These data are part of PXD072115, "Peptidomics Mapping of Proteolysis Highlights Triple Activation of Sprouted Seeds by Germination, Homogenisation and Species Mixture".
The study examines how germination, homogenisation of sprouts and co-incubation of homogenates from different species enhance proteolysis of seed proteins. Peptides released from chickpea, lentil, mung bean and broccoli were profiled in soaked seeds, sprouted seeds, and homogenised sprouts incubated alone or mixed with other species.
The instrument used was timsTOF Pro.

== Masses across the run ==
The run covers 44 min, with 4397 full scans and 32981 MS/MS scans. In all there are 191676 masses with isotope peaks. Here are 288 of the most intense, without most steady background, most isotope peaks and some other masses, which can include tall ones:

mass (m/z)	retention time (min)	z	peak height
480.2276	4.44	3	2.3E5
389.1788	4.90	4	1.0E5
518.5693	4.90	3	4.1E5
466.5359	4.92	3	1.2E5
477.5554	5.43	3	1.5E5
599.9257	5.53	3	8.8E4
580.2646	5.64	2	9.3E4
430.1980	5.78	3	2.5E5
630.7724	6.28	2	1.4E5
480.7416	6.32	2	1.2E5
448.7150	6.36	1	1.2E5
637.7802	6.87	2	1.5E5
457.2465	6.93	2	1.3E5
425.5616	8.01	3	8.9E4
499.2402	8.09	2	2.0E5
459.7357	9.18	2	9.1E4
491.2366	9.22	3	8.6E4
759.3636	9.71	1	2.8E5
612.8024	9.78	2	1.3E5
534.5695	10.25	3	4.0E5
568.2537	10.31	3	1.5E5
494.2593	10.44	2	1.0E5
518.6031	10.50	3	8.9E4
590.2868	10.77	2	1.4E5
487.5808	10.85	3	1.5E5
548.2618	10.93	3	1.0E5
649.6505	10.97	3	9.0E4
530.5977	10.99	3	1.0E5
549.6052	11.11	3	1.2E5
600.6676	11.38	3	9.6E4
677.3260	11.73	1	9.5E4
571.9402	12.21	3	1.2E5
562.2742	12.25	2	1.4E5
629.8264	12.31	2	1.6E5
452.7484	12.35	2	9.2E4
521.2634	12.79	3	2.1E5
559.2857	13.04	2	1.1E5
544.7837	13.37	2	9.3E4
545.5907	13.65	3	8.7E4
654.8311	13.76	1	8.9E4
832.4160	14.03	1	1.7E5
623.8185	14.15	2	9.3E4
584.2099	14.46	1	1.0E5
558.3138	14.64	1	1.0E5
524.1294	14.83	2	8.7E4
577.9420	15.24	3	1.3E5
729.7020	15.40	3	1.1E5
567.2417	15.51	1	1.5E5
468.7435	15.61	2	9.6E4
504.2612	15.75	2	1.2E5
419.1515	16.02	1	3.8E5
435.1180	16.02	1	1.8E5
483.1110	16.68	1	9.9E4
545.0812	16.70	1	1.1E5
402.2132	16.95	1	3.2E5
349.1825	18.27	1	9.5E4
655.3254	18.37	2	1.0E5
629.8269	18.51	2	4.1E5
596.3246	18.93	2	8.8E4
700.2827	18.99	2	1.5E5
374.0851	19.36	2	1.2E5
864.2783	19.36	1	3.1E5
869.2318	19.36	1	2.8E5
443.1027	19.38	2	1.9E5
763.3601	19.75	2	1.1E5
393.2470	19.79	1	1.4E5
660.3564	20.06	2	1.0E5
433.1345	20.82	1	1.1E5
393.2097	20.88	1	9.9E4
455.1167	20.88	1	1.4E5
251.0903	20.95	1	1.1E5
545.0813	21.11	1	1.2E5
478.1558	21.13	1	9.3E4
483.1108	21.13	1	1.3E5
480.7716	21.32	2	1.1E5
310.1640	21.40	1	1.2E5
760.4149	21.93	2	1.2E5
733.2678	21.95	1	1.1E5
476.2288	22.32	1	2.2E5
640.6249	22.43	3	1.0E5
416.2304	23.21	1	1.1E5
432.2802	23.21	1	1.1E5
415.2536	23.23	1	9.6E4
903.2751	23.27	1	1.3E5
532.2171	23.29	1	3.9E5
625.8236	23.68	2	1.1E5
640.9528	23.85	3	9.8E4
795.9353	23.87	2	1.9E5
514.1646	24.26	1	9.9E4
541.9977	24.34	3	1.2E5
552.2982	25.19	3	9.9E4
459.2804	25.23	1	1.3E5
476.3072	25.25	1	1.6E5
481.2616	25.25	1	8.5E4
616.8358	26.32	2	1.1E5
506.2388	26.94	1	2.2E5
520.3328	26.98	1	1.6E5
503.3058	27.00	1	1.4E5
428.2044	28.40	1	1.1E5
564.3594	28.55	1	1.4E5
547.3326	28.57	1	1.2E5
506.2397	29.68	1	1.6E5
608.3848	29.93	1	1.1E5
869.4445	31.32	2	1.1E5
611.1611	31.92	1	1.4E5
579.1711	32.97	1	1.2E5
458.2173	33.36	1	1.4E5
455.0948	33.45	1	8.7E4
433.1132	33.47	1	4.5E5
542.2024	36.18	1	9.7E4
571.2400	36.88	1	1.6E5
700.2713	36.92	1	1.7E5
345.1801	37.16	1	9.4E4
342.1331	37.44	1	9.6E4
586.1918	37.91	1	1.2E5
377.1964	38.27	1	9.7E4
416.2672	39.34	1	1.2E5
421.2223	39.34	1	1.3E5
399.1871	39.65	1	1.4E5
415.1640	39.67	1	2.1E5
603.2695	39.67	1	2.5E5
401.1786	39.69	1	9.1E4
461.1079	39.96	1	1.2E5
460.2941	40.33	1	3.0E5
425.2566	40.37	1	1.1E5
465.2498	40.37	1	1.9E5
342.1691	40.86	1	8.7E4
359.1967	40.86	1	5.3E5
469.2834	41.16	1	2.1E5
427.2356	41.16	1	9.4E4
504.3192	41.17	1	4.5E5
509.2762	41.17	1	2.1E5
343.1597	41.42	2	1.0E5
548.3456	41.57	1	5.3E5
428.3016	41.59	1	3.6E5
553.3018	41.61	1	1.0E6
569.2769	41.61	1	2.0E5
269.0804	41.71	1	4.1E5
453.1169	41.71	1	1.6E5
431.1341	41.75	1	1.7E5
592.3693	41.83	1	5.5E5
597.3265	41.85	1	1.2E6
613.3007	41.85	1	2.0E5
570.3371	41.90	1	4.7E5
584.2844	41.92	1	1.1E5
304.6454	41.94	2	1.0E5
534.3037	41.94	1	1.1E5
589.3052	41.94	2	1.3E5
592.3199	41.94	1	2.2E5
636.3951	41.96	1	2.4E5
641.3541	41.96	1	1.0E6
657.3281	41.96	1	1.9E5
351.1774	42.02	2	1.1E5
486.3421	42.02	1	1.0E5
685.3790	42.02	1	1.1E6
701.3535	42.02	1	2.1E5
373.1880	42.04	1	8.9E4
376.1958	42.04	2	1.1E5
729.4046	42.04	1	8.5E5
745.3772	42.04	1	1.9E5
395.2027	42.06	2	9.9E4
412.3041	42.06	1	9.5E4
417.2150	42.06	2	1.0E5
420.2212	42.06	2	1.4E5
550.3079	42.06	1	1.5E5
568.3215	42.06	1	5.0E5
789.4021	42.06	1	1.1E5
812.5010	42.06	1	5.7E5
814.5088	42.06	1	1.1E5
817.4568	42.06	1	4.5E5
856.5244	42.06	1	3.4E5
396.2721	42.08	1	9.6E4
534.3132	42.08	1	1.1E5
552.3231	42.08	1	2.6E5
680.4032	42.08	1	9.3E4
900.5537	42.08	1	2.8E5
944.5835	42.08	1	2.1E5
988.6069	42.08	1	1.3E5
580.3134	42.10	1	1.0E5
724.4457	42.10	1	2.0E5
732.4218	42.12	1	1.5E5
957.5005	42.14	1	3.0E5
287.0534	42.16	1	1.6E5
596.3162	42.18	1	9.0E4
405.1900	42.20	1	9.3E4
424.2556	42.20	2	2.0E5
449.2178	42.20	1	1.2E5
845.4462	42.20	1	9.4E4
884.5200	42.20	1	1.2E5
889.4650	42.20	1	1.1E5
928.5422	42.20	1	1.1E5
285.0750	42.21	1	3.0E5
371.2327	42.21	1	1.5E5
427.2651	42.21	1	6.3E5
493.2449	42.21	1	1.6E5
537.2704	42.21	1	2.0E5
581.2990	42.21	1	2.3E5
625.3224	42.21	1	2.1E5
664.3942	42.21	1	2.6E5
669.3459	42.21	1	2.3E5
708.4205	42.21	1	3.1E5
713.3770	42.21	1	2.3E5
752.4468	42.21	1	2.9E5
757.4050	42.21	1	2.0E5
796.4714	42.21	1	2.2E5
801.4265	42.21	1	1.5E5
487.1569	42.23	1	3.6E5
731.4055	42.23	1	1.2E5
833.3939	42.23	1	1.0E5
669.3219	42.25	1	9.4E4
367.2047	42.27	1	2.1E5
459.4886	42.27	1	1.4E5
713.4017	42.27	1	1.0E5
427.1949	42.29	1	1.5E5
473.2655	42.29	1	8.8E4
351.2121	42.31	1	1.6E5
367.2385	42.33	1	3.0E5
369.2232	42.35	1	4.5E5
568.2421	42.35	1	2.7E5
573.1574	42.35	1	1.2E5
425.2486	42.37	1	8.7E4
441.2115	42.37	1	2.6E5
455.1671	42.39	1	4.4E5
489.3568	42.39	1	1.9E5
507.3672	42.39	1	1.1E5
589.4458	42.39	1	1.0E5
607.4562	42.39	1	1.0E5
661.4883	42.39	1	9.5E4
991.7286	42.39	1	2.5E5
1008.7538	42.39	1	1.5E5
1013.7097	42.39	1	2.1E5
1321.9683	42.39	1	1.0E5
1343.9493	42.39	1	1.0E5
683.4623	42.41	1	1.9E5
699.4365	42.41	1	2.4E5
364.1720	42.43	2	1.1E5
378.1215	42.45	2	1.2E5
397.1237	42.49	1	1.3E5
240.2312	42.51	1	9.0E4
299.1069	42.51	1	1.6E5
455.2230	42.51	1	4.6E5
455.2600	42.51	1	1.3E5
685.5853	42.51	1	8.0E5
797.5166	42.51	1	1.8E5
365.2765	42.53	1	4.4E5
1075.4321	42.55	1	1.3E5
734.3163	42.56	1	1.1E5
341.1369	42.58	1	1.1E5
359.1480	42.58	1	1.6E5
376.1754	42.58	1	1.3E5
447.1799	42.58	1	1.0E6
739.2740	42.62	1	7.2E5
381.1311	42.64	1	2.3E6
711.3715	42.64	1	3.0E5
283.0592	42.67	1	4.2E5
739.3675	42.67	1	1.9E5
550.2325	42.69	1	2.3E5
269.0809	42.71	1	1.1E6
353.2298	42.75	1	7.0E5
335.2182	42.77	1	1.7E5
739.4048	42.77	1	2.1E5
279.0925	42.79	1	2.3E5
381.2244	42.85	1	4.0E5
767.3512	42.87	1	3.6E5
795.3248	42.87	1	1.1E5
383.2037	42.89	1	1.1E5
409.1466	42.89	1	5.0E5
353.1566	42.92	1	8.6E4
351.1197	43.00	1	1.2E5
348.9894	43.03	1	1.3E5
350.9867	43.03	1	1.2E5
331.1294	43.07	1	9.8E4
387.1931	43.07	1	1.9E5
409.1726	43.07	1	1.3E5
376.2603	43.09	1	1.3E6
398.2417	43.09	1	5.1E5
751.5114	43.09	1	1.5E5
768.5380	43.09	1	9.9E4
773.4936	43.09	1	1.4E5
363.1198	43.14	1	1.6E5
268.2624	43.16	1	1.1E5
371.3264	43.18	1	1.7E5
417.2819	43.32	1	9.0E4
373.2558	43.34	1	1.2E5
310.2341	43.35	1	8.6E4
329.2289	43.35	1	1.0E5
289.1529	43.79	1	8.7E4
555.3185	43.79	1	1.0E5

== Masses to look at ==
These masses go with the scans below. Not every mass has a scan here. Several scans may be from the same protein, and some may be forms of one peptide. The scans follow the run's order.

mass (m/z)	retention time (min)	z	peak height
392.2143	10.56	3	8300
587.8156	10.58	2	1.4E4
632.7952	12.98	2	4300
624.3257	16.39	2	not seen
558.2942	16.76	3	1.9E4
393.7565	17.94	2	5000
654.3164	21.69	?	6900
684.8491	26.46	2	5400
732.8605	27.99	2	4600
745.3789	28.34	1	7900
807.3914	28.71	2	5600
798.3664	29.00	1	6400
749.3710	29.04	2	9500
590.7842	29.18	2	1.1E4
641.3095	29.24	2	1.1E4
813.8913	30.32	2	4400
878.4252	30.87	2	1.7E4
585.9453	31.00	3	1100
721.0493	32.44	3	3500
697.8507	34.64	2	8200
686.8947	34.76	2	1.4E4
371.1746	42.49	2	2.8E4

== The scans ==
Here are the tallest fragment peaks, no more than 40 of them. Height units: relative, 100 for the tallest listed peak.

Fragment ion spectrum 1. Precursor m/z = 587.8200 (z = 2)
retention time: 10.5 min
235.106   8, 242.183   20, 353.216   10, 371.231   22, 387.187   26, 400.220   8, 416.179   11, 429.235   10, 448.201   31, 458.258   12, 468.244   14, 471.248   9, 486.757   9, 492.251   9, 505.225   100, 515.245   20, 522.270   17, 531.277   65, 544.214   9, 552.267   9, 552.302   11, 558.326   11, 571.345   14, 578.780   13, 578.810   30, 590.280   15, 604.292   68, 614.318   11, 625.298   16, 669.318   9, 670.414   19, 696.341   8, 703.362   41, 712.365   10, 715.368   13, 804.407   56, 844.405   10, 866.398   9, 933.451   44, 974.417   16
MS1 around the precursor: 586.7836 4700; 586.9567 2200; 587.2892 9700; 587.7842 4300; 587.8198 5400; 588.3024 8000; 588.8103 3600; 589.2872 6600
Hits: {"IKETVVGKDDA": "confident, 99%"}
Fragment ions: b2 at 242.183, b3-H2O at 353.216, b3 at 371.231, int. VGKD at 400.220, int. GKDD at 416.179, int. ETVV at 429.235, y4 at 448.201, int. KETV at 458.258, y5 at 505.225, y10-H2O^2 at 522.270, y10^2 at 531.277, b5 at 571.345, precursor-H2O^2 at 578.810, y6 at 604.292, b6 at 670.414, y7 at 703.362, y8 at 804.407, y9 at 933.451

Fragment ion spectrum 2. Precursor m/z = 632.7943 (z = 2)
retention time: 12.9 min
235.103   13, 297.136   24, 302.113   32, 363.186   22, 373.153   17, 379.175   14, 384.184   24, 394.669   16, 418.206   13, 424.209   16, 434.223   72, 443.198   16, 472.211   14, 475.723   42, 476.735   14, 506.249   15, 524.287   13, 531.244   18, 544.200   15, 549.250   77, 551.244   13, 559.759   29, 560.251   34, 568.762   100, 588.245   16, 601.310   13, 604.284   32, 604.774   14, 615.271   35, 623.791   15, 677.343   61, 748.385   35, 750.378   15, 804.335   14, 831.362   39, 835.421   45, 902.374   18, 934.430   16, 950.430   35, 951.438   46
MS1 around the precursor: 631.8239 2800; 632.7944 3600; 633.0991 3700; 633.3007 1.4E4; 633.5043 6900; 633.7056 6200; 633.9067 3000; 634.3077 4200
Hits: {"GAWDSAKDASEK": "confident, 99%"}
Fragment ions: b3-H2O at 297.136, int. WD at 302.113, y3 at 363.186, int. AWD at 373.153, y8^2 at 418.206, y4 at 434.223, y9^2 at 475.723, y5-H2O at 531.244, y5 at 549.250, y10-H2O^2 at 559.759, y10-NH3^2 at 560.251, y10^2 at 568.762, b6 at 588.245, y11^2 at 604.284, precursor-H2O^2 at 623.791, y6 at 677.343, y7 at 748.385, b8 at 831.362, y8 at 835.421, y9 at 950.430

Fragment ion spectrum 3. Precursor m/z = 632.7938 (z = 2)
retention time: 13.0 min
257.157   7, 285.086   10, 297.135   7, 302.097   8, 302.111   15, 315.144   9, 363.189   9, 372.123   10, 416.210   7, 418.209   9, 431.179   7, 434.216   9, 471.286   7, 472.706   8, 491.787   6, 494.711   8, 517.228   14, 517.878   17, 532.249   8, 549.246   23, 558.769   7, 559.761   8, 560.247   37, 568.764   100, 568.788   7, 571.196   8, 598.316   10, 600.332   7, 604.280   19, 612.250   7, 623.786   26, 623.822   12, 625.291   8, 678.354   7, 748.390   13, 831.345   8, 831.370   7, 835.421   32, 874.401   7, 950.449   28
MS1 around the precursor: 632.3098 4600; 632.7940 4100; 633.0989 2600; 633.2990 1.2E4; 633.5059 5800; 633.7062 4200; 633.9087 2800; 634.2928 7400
Same precursor as scan 2 and at about the same time. Shared peaks include that scan's y4, y5, y7, y8, y8^2, y9, y10^2 and y11^2.
Hits: {"GAWDSAKDASEK": "confident, 99%"}
Fragment ions: b3-H2O at 297.135, int. WD at 302.111, b3 at 315.144, y3 at 363.189, y4-H2O at 416.210, y8^2 at 418.209, y4 at 434.216, y5 at 549.246, y10-H2O^2 at 559.761, y10-NH3^2 at 560.247, y10^2 at 568.764, y11^2 at 604.280, precursor-H2O^2 at 623.786, y7 at 748.390, b8 at 831.370, y8 at 835.421, y9 at 950.449

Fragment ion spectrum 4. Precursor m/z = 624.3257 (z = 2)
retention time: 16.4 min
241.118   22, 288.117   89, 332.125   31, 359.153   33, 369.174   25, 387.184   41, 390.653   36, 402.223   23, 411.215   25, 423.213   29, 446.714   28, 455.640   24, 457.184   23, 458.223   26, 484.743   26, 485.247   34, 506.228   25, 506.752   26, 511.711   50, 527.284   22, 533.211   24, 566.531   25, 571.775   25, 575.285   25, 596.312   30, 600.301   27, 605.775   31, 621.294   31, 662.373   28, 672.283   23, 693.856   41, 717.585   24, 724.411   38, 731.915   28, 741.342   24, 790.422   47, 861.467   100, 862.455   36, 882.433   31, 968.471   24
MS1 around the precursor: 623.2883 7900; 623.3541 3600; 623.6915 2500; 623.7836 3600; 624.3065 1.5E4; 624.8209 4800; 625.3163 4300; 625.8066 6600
Hits: {"TGEVAGATTEALK": "fairly confident, 90%"}
Fragment ions: b3 at 288.117, b4-H2O at 369.174, b4 at 387.184, b5 at 458.223, y6 at 662.373, y8 at 790.422, y9 at 861.467

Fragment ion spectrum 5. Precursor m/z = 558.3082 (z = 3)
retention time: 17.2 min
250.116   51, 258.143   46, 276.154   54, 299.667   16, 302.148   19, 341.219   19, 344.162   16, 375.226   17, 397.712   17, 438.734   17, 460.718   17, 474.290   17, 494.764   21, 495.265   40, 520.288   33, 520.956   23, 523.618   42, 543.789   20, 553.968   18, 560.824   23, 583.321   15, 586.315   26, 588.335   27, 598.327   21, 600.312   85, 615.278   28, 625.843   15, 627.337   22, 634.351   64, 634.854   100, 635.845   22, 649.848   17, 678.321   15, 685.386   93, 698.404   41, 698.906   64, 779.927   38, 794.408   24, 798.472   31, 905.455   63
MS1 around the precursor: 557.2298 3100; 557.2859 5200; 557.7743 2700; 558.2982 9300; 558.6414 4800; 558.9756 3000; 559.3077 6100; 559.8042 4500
Hits: {"NYKPRTDLPNVVEK": "confident, 99%"}
Fragment ions: a2 at 250.116, y2-H2O at 258.143, y2 at 276.154, y3 at 375.226, y4 at 474.290, b8^2 at 494.764, y13^3 at 520.288, int. PRTDL at 583.321, y5 at 588.335, b10^2 at 600.312, y11-NH3^2 at 625.843, y11^2 at 634.351, b11^2 at 649.848, y6 at 685.386, y12^2 at 698.404, y12^2 iso1 at 698.906, y13^2 at 779.927, y7 at 798.472

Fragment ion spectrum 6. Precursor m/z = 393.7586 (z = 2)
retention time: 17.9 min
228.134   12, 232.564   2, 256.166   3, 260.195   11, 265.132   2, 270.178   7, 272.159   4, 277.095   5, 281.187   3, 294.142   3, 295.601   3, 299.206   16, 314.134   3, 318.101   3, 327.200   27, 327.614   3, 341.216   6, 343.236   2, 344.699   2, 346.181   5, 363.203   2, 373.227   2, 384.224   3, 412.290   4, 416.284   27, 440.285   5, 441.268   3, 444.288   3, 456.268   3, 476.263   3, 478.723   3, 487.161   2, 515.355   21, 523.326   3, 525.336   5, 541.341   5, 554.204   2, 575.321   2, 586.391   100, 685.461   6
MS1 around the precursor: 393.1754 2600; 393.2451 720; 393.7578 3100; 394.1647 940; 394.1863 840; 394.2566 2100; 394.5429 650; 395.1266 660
Hits: {"TVAVGVIK": "confident, 99%"}
Fragment ions: int. AVG at 228.134, int. VGV at 256.166, y2 at 260.195, int. VAV at 270.178, b3 at 272.159, int. VAVG at 327.200, y7^2 at 343.236, y4 at 416.284, y5 at 515.355, y6 at 586.391, y7 at 685.461

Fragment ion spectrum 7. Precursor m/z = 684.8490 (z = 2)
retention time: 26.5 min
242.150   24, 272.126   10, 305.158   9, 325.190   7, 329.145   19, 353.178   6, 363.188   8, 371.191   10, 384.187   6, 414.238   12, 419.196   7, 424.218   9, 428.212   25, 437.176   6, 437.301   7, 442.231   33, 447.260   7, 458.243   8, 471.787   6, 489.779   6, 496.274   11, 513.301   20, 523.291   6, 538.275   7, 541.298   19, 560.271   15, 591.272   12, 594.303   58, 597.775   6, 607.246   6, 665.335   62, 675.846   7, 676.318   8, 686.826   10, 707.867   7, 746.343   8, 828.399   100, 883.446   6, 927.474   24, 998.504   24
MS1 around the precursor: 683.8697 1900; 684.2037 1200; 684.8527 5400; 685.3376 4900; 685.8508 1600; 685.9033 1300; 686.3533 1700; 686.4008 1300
Hits: {"LGAEAVYAGTNFR": "confident, 99%"}
Fragment ions: b3 at 242.150, int. AEA at 272.126, y2-NH3 at 305.158, int. GAEA at 329.145, b4-H2O at 353.178, b4 at 371.191, a5 at 414.238, y3-NH3 at 419.196, b5-H2O at 424.218, b5 at 442.231, a6 at 513.301, b6-H2O at 523.291, b6 at 541.298, y11-NH3^2 at 591.272, y5 at 594.303, y6 at 665.335, precursor-H2O^2 at 675.846, y7 at 828.399, y8 at 927.474, y9 at 998.504

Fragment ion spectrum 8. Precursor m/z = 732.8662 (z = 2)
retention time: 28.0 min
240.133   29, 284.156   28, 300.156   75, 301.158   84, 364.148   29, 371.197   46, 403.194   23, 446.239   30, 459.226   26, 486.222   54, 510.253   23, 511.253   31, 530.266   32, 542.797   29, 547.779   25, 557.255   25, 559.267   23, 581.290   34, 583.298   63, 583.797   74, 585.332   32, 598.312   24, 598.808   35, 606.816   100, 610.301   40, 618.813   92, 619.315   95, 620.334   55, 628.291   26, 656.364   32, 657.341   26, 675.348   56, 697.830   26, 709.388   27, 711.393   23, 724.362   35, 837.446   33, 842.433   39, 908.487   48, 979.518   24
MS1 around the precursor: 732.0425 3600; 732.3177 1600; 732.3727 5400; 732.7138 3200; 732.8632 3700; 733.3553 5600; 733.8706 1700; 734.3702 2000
Hits: {"DLAGRDLTESLM[+15.9949]K": "fairly confident, 90%"}
Fragment ions: b3 at 300.156, b7^2 at 371.197, y10^2 at 583.298, y10^2 iso1 at 583.797, b6-H2O at 610.301, y11^2 at 618.813, y11^2 iso1 at 619.315, y12^2 at 675.348, y6 at 724.362, y7 at 837.446, b8 at 842.433

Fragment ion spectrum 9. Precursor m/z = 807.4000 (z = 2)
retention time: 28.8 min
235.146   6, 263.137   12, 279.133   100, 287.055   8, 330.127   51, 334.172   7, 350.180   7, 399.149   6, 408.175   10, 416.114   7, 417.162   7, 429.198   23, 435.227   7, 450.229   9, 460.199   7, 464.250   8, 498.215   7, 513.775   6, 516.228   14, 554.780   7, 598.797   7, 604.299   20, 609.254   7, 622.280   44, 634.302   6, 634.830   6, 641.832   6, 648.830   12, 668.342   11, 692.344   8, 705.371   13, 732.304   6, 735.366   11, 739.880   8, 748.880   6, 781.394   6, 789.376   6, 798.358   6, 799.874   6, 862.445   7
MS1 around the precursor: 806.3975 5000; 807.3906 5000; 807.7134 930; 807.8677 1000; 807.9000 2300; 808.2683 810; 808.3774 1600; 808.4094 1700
Hits: none found

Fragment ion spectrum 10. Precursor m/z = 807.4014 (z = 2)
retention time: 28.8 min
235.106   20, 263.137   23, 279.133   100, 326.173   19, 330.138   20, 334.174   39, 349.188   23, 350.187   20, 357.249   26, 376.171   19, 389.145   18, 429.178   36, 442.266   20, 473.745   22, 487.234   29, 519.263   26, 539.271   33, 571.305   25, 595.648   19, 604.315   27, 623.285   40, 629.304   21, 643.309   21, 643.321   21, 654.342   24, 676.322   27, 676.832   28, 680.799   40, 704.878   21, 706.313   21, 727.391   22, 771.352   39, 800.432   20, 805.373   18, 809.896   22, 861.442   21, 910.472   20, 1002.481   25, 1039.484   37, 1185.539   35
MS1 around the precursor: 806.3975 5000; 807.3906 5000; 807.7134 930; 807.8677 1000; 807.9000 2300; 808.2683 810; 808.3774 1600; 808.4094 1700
Hits: unidentified

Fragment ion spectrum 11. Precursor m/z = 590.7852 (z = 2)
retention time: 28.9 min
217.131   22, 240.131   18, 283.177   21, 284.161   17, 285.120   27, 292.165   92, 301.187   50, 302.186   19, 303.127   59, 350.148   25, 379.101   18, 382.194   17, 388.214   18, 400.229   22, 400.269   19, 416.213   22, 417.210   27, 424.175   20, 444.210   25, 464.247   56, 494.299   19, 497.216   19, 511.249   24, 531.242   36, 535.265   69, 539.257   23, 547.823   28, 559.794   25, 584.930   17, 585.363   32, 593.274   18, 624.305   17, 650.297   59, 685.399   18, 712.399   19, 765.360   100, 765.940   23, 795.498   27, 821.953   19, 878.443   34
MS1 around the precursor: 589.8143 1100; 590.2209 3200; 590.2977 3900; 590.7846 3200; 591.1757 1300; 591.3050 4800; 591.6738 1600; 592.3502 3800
Hits: {"STNLDWYKGP": "confident, 99%"}
Fragment ions: y3-H2O at 283.177, y3-NH3 at 284.161, b3-H2O at 285.120, y3 at 301.187, b3 at 303.127, b4 at 416.213, int. TNLD at 444.210, y4 at 464.247, b5 at 531.242, int. WYKG at 535.265, int. DWYK at 593.274, y6 at 765.360, y7 at 878.443

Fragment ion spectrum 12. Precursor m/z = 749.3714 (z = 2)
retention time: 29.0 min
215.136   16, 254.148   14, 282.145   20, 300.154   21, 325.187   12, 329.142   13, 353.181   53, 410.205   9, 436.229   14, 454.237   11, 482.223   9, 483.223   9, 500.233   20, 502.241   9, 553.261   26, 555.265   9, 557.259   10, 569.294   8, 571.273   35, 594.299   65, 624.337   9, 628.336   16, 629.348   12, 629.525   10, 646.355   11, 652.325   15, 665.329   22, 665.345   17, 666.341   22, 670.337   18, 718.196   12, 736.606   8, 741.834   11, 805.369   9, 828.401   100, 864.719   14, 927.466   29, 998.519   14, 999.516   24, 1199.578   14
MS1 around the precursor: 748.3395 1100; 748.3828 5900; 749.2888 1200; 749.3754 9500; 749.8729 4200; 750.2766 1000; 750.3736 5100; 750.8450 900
Against scan 7, the neutral mass is about 129.04 Da heavier. Shared peaks include that scan's y5, y6, y7, y8 and y9. Moved by the same mass: that scan's b4 to 500.233 (b5 here), b5 to 571.273 (b6 here), b6 to 670.337 (b7 here).
Hits: {"ELGAEAVYAGTNFR": "confident, 99%"}
Fragment ions: a2 at 215.136, b3-H2O at 282.145, b3 at 300.154, int. GAEA at 329.142, b4-H2O at 353.181, y3 at 436.229, b5-H2O at 482.223, b5 at 500.233, b6-H2O at 553.261, y10-H2O^2 at 555.265, b6 at 571.273, y5 at 594.299, b7-H2O at 652.325, y6 at 665.329, b7 at 670.337, y7 at 828.401, y8 at 927.466, y9 at 998.519

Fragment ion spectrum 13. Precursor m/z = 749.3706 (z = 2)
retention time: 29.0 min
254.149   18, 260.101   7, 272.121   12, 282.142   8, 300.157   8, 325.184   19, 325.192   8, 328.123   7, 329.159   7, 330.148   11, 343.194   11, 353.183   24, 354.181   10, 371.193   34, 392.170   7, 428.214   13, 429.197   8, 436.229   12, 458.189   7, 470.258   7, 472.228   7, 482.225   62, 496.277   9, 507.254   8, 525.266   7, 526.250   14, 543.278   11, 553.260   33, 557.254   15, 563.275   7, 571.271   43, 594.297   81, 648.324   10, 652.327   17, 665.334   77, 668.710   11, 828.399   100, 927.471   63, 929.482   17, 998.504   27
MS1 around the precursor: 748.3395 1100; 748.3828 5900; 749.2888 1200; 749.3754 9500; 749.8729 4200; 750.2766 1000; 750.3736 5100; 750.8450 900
The same precursor as scan 12 and at about the same time. The peaks in common include that scan's b3, b6, y3, y5, y6, y7, y8 and y9.
Hits: {"ELGAEAVYAGTNFR": "confident, 99%"}
Fragment ions: int. AEA at 272.121, b3-H2O at 282.142, b3 at 300.157, a4 at 343.194, b4-H2O at 353.183, b4 at 371.193, y3 at 436.229, b5-H2O at 482.225, a6 at 543.278, b6-H2O at 553.260, b6 at 571.271, y5 at 594.297, b7-H2O at 652.327, y6 at 665.334, y7 at 828.399, y8 at 927.471, y9 at 998.504

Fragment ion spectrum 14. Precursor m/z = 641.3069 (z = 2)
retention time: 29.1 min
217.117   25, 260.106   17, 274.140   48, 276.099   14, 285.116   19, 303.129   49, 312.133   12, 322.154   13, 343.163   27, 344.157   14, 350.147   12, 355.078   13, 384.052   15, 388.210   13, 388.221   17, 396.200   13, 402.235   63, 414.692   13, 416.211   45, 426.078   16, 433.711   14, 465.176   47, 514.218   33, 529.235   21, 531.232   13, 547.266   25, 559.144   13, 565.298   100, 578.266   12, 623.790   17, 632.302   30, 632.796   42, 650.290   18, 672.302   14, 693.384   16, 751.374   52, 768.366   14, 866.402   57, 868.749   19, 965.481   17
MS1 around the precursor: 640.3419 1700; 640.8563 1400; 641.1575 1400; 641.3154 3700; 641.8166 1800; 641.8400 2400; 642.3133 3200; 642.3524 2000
Compared with scan 11, this peptide measures about 101.04 Da heavier. Shared peaks include scan 11's b3, b4 and b5. Shifted by that mass: scan 11's y3 to 402.235 (y4 here), y4 to 565.298 (y5 here), y6 to 866.402 (y7 here).
Hits: {"STNLDWYKGPT": "confident, 99%"}
Fragment ions: y2 at 217.117, y3 at 274.140, b3-H2O at 285.116, b3 at 303.129, int. WY-CO at 322.154, int. WY at 350.147, a4 at 388.221, y4 at 402.235, b4 at 416.211, y7^2 at 433.711, int. DWY at 465.176, b5-NH3 at 514.218, int. NLDW at 529.235, b5 at 531.232, y9^2 at 547.266, y5 at 565.298, precursor-H2O^2 at 632.302, precursor-NH3^2 at 632.796, y6 at 751.374, y7 at 866.402

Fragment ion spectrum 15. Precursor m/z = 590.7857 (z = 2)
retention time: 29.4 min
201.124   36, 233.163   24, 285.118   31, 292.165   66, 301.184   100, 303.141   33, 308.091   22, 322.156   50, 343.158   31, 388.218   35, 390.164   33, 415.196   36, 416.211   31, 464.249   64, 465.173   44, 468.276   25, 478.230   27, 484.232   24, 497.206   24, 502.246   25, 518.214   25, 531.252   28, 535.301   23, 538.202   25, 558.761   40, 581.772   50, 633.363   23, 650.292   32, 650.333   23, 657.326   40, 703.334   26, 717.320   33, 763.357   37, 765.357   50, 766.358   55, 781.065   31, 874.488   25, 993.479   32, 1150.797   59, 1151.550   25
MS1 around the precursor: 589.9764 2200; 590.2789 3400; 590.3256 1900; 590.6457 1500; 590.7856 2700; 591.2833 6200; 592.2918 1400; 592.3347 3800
The same precursor as scan 11 and at about the same time. Shared peaks include scan 11's b4, y3, y4 and y6.
Hits: {"STNLDWYKGP": "fairly confident, 90%"}
Fragment ions: b3-H2O at 285.118, y3 at 301.184, int. NLD at 343.158, a4 at 388.218, int. LDW at 415.196, b4 at 416.211, y4 at 464.249, int. DWY at 465.173, precursor-H2O^2 at 581.772, y5 at 650.333, b6 at 717.320, y6 at 765.357

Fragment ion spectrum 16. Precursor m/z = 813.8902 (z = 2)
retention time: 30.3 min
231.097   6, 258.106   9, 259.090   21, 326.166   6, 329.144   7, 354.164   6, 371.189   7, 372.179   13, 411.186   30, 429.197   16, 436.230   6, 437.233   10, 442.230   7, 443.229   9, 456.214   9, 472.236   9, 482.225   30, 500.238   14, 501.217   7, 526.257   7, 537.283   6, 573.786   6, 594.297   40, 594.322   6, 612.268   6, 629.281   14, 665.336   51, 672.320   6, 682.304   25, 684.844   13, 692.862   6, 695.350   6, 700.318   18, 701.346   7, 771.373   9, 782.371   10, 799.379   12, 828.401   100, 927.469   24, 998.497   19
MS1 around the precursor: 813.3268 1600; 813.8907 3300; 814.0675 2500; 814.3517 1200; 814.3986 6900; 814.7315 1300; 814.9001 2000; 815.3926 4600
Relative to scan 12, this peptide measures about 129.04 Da heavier. Shared peaks include scan 12's y3, y5, y6, y7, y8 and y9. Shifted by that mass: scan 12's b3 to 429.197 (b4 here), b5 to 629.281 (b6 here), b6 to 700.318 (b7 here), b7 to 799.379 (b8 here).
Hits: {"EELGAEAVYAGTNFR": "confident, 99%"}
Fragment ions: a2 at 231.097, int. GAE at 258.106, b2 at 259.090, int. GAEA at 329.144, b3-H2O at 354.164, b3 at 372.179, b4-H2O at 411.186, b4 at 429.197, y3 at 436.230, b5-H2O at 482.225, b5 at 500.238, y4 at 537.283, y5 at 594.297, b6 at 629.281, y6 at 665.336, a7 at 672.320, b7-H2O at 682.304, y13^2 at 684.844, b7 at 700.318, b8 at 799.379, y7 at 828.401, y8 at 927.469, y9 at 998.497

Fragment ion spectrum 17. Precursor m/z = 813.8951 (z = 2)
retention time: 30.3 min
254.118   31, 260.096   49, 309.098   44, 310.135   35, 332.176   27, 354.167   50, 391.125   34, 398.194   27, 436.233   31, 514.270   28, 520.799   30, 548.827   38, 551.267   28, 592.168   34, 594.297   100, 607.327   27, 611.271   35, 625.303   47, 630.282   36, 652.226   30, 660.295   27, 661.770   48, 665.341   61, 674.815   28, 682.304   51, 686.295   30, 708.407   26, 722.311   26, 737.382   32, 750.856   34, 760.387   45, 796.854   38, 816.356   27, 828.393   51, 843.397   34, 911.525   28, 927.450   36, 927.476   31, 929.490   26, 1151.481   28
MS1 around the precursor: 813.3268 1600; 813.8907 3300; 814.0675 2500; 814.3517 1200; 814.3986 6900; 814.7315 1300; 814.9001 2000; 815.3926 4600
Same precursor as scan 16 and at about the same time. Recurring here: scan 16's y3, y6 and y8.
Hits: {"EELGAEAVYAGTNFR": "fairly confident, 90%"}
Fragment ions: b3-H2O at 354.167, y3 at 436.233, b6-H2O at 611.271, y6 at 665.341, b7-H2O at 682.304, y8 at 927.476

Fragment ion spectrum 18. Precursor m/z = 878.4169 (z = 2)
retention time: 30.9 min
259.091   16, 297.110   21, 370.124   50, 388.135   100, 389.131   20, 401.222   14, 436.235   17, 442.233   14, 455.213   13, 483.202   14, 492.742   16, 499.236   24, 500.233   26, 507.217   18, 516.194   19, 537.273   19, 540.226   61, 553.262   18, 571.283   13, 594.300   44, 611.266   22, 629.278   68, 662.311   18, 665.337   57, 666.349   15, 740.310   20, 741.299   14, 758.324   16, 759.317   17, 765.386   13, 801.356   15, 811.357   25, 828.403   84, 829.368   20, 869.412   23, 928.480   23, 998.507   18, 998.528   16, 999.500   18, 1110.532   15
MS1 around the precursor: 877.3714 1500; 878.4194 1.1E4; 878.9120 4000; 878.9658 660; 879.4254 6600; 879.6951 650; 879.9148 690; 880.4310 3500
Relative to scan 16, the neutral mass is about 129.05 Da heavier. Recurring here: scan 16's b2, y3, y4, y5, y6, y7 and y9. Moved by the same mass: that scan's b5 to 629.278 (b6 here), b6 to 758.324 (b7 here), b7 to 829.368 (b8 here).
Hits: {"EEELGAEAVYAGTNFR": "confident, 99%"}
Fragment ions: b2 at 259.091, b3-H2O at 370.124, b3 at 388.135, y3 at 436.235, b4-H2O at 483.202, y4 at 537.273, b5-H2O at 540.226, y5 at 594.300, b6-H2O at 611.266, b6 at 629.278, y6 at 665.337, b7-H2O at 740.310, b7 at 758.324, b8-H2O at 811.357, y7 at 828.403, b8 at 829.368, precursor-H2O^2 at 869.412, y9 at 998.507, y10-NH3 at 1110.532

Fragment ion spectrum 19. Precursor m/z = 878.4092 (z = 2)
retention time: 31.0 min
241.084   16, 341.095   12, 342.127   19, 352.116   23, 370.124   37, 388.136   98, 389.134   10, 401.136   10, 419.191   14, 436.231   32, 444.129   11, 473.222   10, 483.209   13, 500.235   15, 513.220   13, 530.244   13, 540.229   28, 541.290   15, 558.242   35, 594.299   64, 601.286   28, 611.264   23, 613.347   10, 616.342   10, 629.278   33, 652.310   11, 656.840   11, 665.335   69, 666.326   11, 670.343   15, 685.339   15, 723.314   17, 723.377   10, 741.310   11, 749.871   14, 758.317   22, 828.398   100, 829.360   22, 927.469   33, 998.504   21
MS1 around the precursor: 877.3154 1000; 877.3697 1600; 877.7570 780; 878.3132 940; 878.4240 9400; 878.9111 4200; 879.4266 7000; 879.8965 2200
The same precursor as scan 18 and at about the same time. Recurring here: that scan's b6, b7, b8, y3, y5, y6, y7 and y9.
Hits: {"EEELGAEAVYAGTNFR": "confident, 99%"}
Fragment ions: b2-H2O at 241.084, b3-H2O at 370.124, b3 at 388.136, y3 at 436.231, b4-H2O at 483.209, a5 at 530.244, b5-H2O at 540.229, b5 at 558.242, y5 at 594.299, a6 at 601.286, b6-H2O at 611.264, b6 at 629.278, y6 at 665.335, b7 at 758.317, y7 at 828.398, b8 at 829.360, y8 at 927.469, y9 at 998.504

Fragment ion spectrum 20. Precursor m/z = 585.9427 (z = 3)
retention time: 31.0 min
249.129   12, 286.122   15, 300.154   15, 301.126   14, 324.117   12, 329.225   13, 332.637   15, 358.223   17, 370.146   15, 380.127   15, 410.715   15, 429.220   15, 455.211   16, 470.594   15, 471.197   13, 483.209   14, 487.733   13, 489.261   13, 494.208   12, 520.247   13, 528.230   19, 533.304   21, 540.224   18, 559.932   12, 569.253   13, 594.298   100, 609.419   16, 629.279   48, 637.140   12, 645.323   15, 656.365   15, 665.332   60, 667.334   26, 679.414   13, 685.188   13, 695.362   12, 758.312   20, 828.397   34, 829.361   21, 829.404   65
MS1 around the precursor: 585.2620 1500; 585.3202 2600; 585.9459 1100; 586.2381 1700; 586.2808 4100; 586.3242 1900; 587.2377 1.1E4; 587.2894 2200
The same neutral mass as scan 19, in a different charge state and at about the same time. Shared peaks include scan 19's b6, b7, b8, y5, y6 and y7.
Hits: {"EEELGAEAVYAGTNFR": "fairly confident, 90%"}
Fragment ions: int. ELG at 300.154, b4-H2O at 483.209, y4-NH3 at 520.247, b5-H2O at 540.224, y5 at 594.298, b6 at 629.279, y6 at 665.332, b7 at 758.312, y7 at 828.397, b8 at 829.361

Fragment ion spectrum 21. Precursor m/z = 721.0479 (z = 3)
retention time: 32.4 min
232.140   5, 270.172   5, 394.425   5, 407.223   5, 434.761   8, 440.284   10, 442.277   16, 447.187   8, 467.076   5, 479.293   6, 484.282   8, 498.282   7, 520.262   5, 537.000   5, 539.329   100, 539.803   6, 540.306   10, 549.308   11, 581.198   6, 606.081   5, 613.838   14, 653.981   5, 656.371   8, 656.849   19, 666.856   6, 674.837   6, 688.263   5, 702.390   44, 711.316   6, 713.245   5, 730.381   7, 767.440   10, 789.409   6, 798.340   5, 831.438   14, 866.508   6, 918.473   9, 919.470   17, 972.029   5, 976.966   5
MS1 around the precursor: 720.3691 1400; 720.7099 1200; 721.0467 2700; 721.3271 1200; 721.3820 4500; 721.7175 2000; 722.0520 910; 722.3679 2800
Hits: {"IPTKPM[+15.9949]VVETFAEYPPLGR": "fairly confident, 90%"}
Fragment ions: y2 at 232.140, y5^2 at 270.172, y7-H2O^2 at 407.223, b4 at 440.284, y4 at 442.277, y5 at 539.329, b12-H2O^2 at 656.849, y6 at 702.390, b13^2 at 730.381, y7 at 831.438

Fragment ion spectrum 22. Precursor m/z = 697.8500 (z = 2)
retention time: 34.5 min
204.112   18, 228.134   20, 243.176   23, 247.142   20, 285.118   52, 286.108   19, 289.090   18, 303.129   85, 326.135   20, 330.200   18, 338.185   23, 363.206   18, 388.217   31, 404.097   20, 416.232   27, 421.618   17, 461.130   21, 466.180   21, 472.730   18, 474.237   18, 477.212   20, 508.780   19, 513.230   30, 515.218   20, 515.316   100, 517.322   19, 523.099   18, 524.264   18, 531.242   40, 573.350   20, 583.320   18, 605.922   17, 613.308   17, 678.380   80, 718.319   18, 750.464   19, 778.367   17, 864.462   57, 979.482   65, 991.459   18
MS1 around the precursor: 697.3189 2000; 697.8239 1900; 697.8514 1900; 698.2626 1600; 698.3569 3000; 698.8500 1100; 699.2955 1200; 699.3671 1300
Relative to scan 14, this peptide measures about 113.09 Da heavier. Shared peaks include that scan's b3 and b5. Moved by the same mass: scan 14's y2 to 330.200 (y3 here), y4 to 515.316 (y5 here), y5 to 678.380 (y6 here), y6 to 864.462 (y7 here), y7 to 979.482 (y8 here).
Hits: {"STNLDWYKGPTL": "confident, 99%"}
Fragment ions: int. NL at 228.134, b3-H2O at 285.118, b3 at 303.129, y3 at 330.200, b5-H2O at 513.230, y5 at 515.316, b5 at 531.242, y6 at 678.380, y7 at 864.462, y8 at 979.482, b8-NH3 at 991.459

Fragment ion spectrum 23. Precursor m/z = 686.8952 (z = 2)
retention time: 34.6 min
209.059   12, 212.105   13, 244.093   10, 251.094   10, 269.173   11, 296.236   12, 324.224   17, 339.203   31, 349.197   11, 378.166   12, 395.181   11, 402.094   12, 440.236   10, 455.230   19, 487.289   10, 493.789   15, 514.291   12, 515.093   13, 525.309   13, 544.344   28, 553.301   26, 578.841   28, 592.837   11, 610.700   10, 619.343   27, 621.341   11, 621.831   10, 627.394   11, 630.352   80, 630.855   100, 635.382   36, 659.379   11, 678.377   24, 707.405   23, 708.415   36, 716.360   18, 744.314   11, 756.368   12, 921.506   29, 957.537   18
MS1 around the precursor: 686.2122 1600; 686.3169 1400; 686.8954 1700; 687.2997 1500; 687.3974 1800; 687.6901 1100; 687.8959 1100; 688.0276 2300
Hits: {"LPLQDVYKIGGIG": "confident, 99%"}
Fragment ions: a3 at 296.236, b3 at 324.224, int. PLQ at 339.203, int. DVY at 378.166, y6 at 544.344, b11^2 at 592.837, y12-H2O^2 at 621.341, y12^2 at 630.352, y12^2 iso1 at 630.855, precursor-NH3^2 at 678.377, y7 at 707.405, int. PLQDVY at 716.360, y9 at 921.506, b8 at 957.537

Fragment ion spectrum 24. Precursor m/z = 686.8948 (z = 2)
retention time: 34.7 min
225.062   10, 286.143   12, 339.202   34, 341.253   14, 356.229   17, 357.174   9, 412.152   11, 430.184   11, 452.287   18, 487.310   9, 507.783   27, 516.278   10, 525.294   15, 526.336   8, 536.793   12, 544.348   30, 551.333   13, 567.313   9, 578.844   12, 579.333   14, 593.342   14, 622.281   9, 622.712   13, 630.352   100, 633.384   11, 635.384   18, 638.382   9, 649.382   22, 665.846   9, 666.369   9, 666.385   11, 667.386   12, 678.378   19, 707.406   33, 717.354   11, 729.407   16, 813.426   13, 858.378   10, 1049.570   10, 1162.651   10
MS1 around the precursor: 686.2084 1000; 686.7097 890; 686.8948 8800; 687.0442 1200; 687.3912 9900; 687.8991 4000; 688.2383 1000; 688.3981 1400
Same precursor as scan 23 and at about the same time. The peaks in common include that scan's y6, y7 and y12^2.
Hits: {"LPLQDVYKIGGIG": "confident, 99%"}
Fragment ions: int. PLQ at 339.202, int. KIGG at 356.229, b4 at 452.287, y10-H2O^2 at 516.278, y10^2 at 525.294, y6 at 544.348, b5 at 567.313, y12^2 at 630.352, b12^2 at 649.382, b6 at 666.385, precursor-NH3^2 at 678.378, y7 at 707.406, y10 at 1049.570, y11 at 1162.651

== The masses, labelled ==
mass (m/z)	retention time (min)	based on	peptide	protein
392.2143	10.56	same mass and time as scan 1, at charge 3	IKETVVGKDDA	Uncharacterized protein ECU03_1610 isoform X1 (A0A1S2X9S4)
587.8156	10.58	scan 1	IKETVVGKDDA	Uncharacterized protein ECU03_1610 isoform X1 (A0A1S2X9S4)
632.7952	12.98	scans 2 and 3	GAWDSAKDASEK	Uncharacterized protein ECU03_1610 isoform X1 (A0A1S2X9S4)
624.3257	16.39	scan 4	TGEVAGATTEALK	Uncharacterized protein ECU03_1610 isoform X1 (A0A1S2X9S4)
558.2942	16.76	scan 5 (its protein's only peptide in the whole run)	NYKPRTDLPNVVEK	Alcohol dehydrogenase 1 (P12886) (rests on one peptide)
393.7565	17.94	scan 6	TVAVGVIK	Elongation factor 1-alpha (Q41011)
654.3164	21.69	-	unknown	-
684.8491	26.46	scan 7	LGAEAVYAGTNFR	phosphopyruvate hydratase (A0A3Q7XWI9)
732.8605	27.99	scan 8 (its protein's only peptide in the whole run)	DLAGRDLTESLM[+15.9949]K	Actin-7 (A0A9D4WLL4) (rests on one peptide)
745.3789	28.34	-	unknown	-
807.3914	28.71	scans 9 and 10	unknown	-
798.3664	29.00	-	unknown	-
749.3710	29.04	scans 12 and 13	ELGAEAVYAGTNFR	phosphopyruvate hydratase (A0A3Q7XWI9)
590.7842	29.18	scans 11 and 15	STNLDWYKGP	Elongation factor 1-alpha (Q41011)
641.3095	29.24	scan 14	STNLDWYKGPT	Elongation factor 1-alpha (Q41011)
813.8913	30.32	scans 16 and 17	EELGAEAVYAGTNFR	phosphopyruvate hydratase (A0A3Q7XWI9)
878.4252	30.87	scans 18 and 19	EEELGAEAVYAGTNFR	phosphopyruvate hydratase (A0A3Q7XWI9)
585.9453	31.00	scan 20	EEELGAEAVYAGTNFR	phosphopyruvate hydratase (A0A3Q7XWI9)
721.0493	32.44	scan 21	IPTKPM[+15.9949]VVETFAEYPPLGR	Elongation factor 1-alpha (Q41011)
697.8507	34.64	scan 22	STNLDWYKGPTL	Elongation factor 1-alpha (Q41011)
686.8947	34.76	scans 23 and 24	LPLQDVYKIGGIG	Elongation factor 1-alpha (Q41011)
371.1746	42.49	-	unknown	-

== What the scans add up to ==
- Scans 1, 2, 3 and 4: 3 peptides of Uncharacterized protein ECU03_1610 isoform X1 (LOC101500567, A0A1S2X9S4). These scans cover residues 180-192 and 204-226 of its 226 residues.
- Scans 6, 11, 14, 15, 21, 22, 23 and 24: 6 peptides of Elongation factor 1-alpha (Q41011, Pisum sativum). These scans cover residues 205-216, 236-248, 393-411 and 420-427 of its 447 residues.
- Scans 7, 12, 13, 16, 17, 18, 19 and 20: 4 peptides of phosphopyruvate hydratase (LOC101497047, A0A3Q7XWI9). These scans cover residues 423-438 of its 444 residues.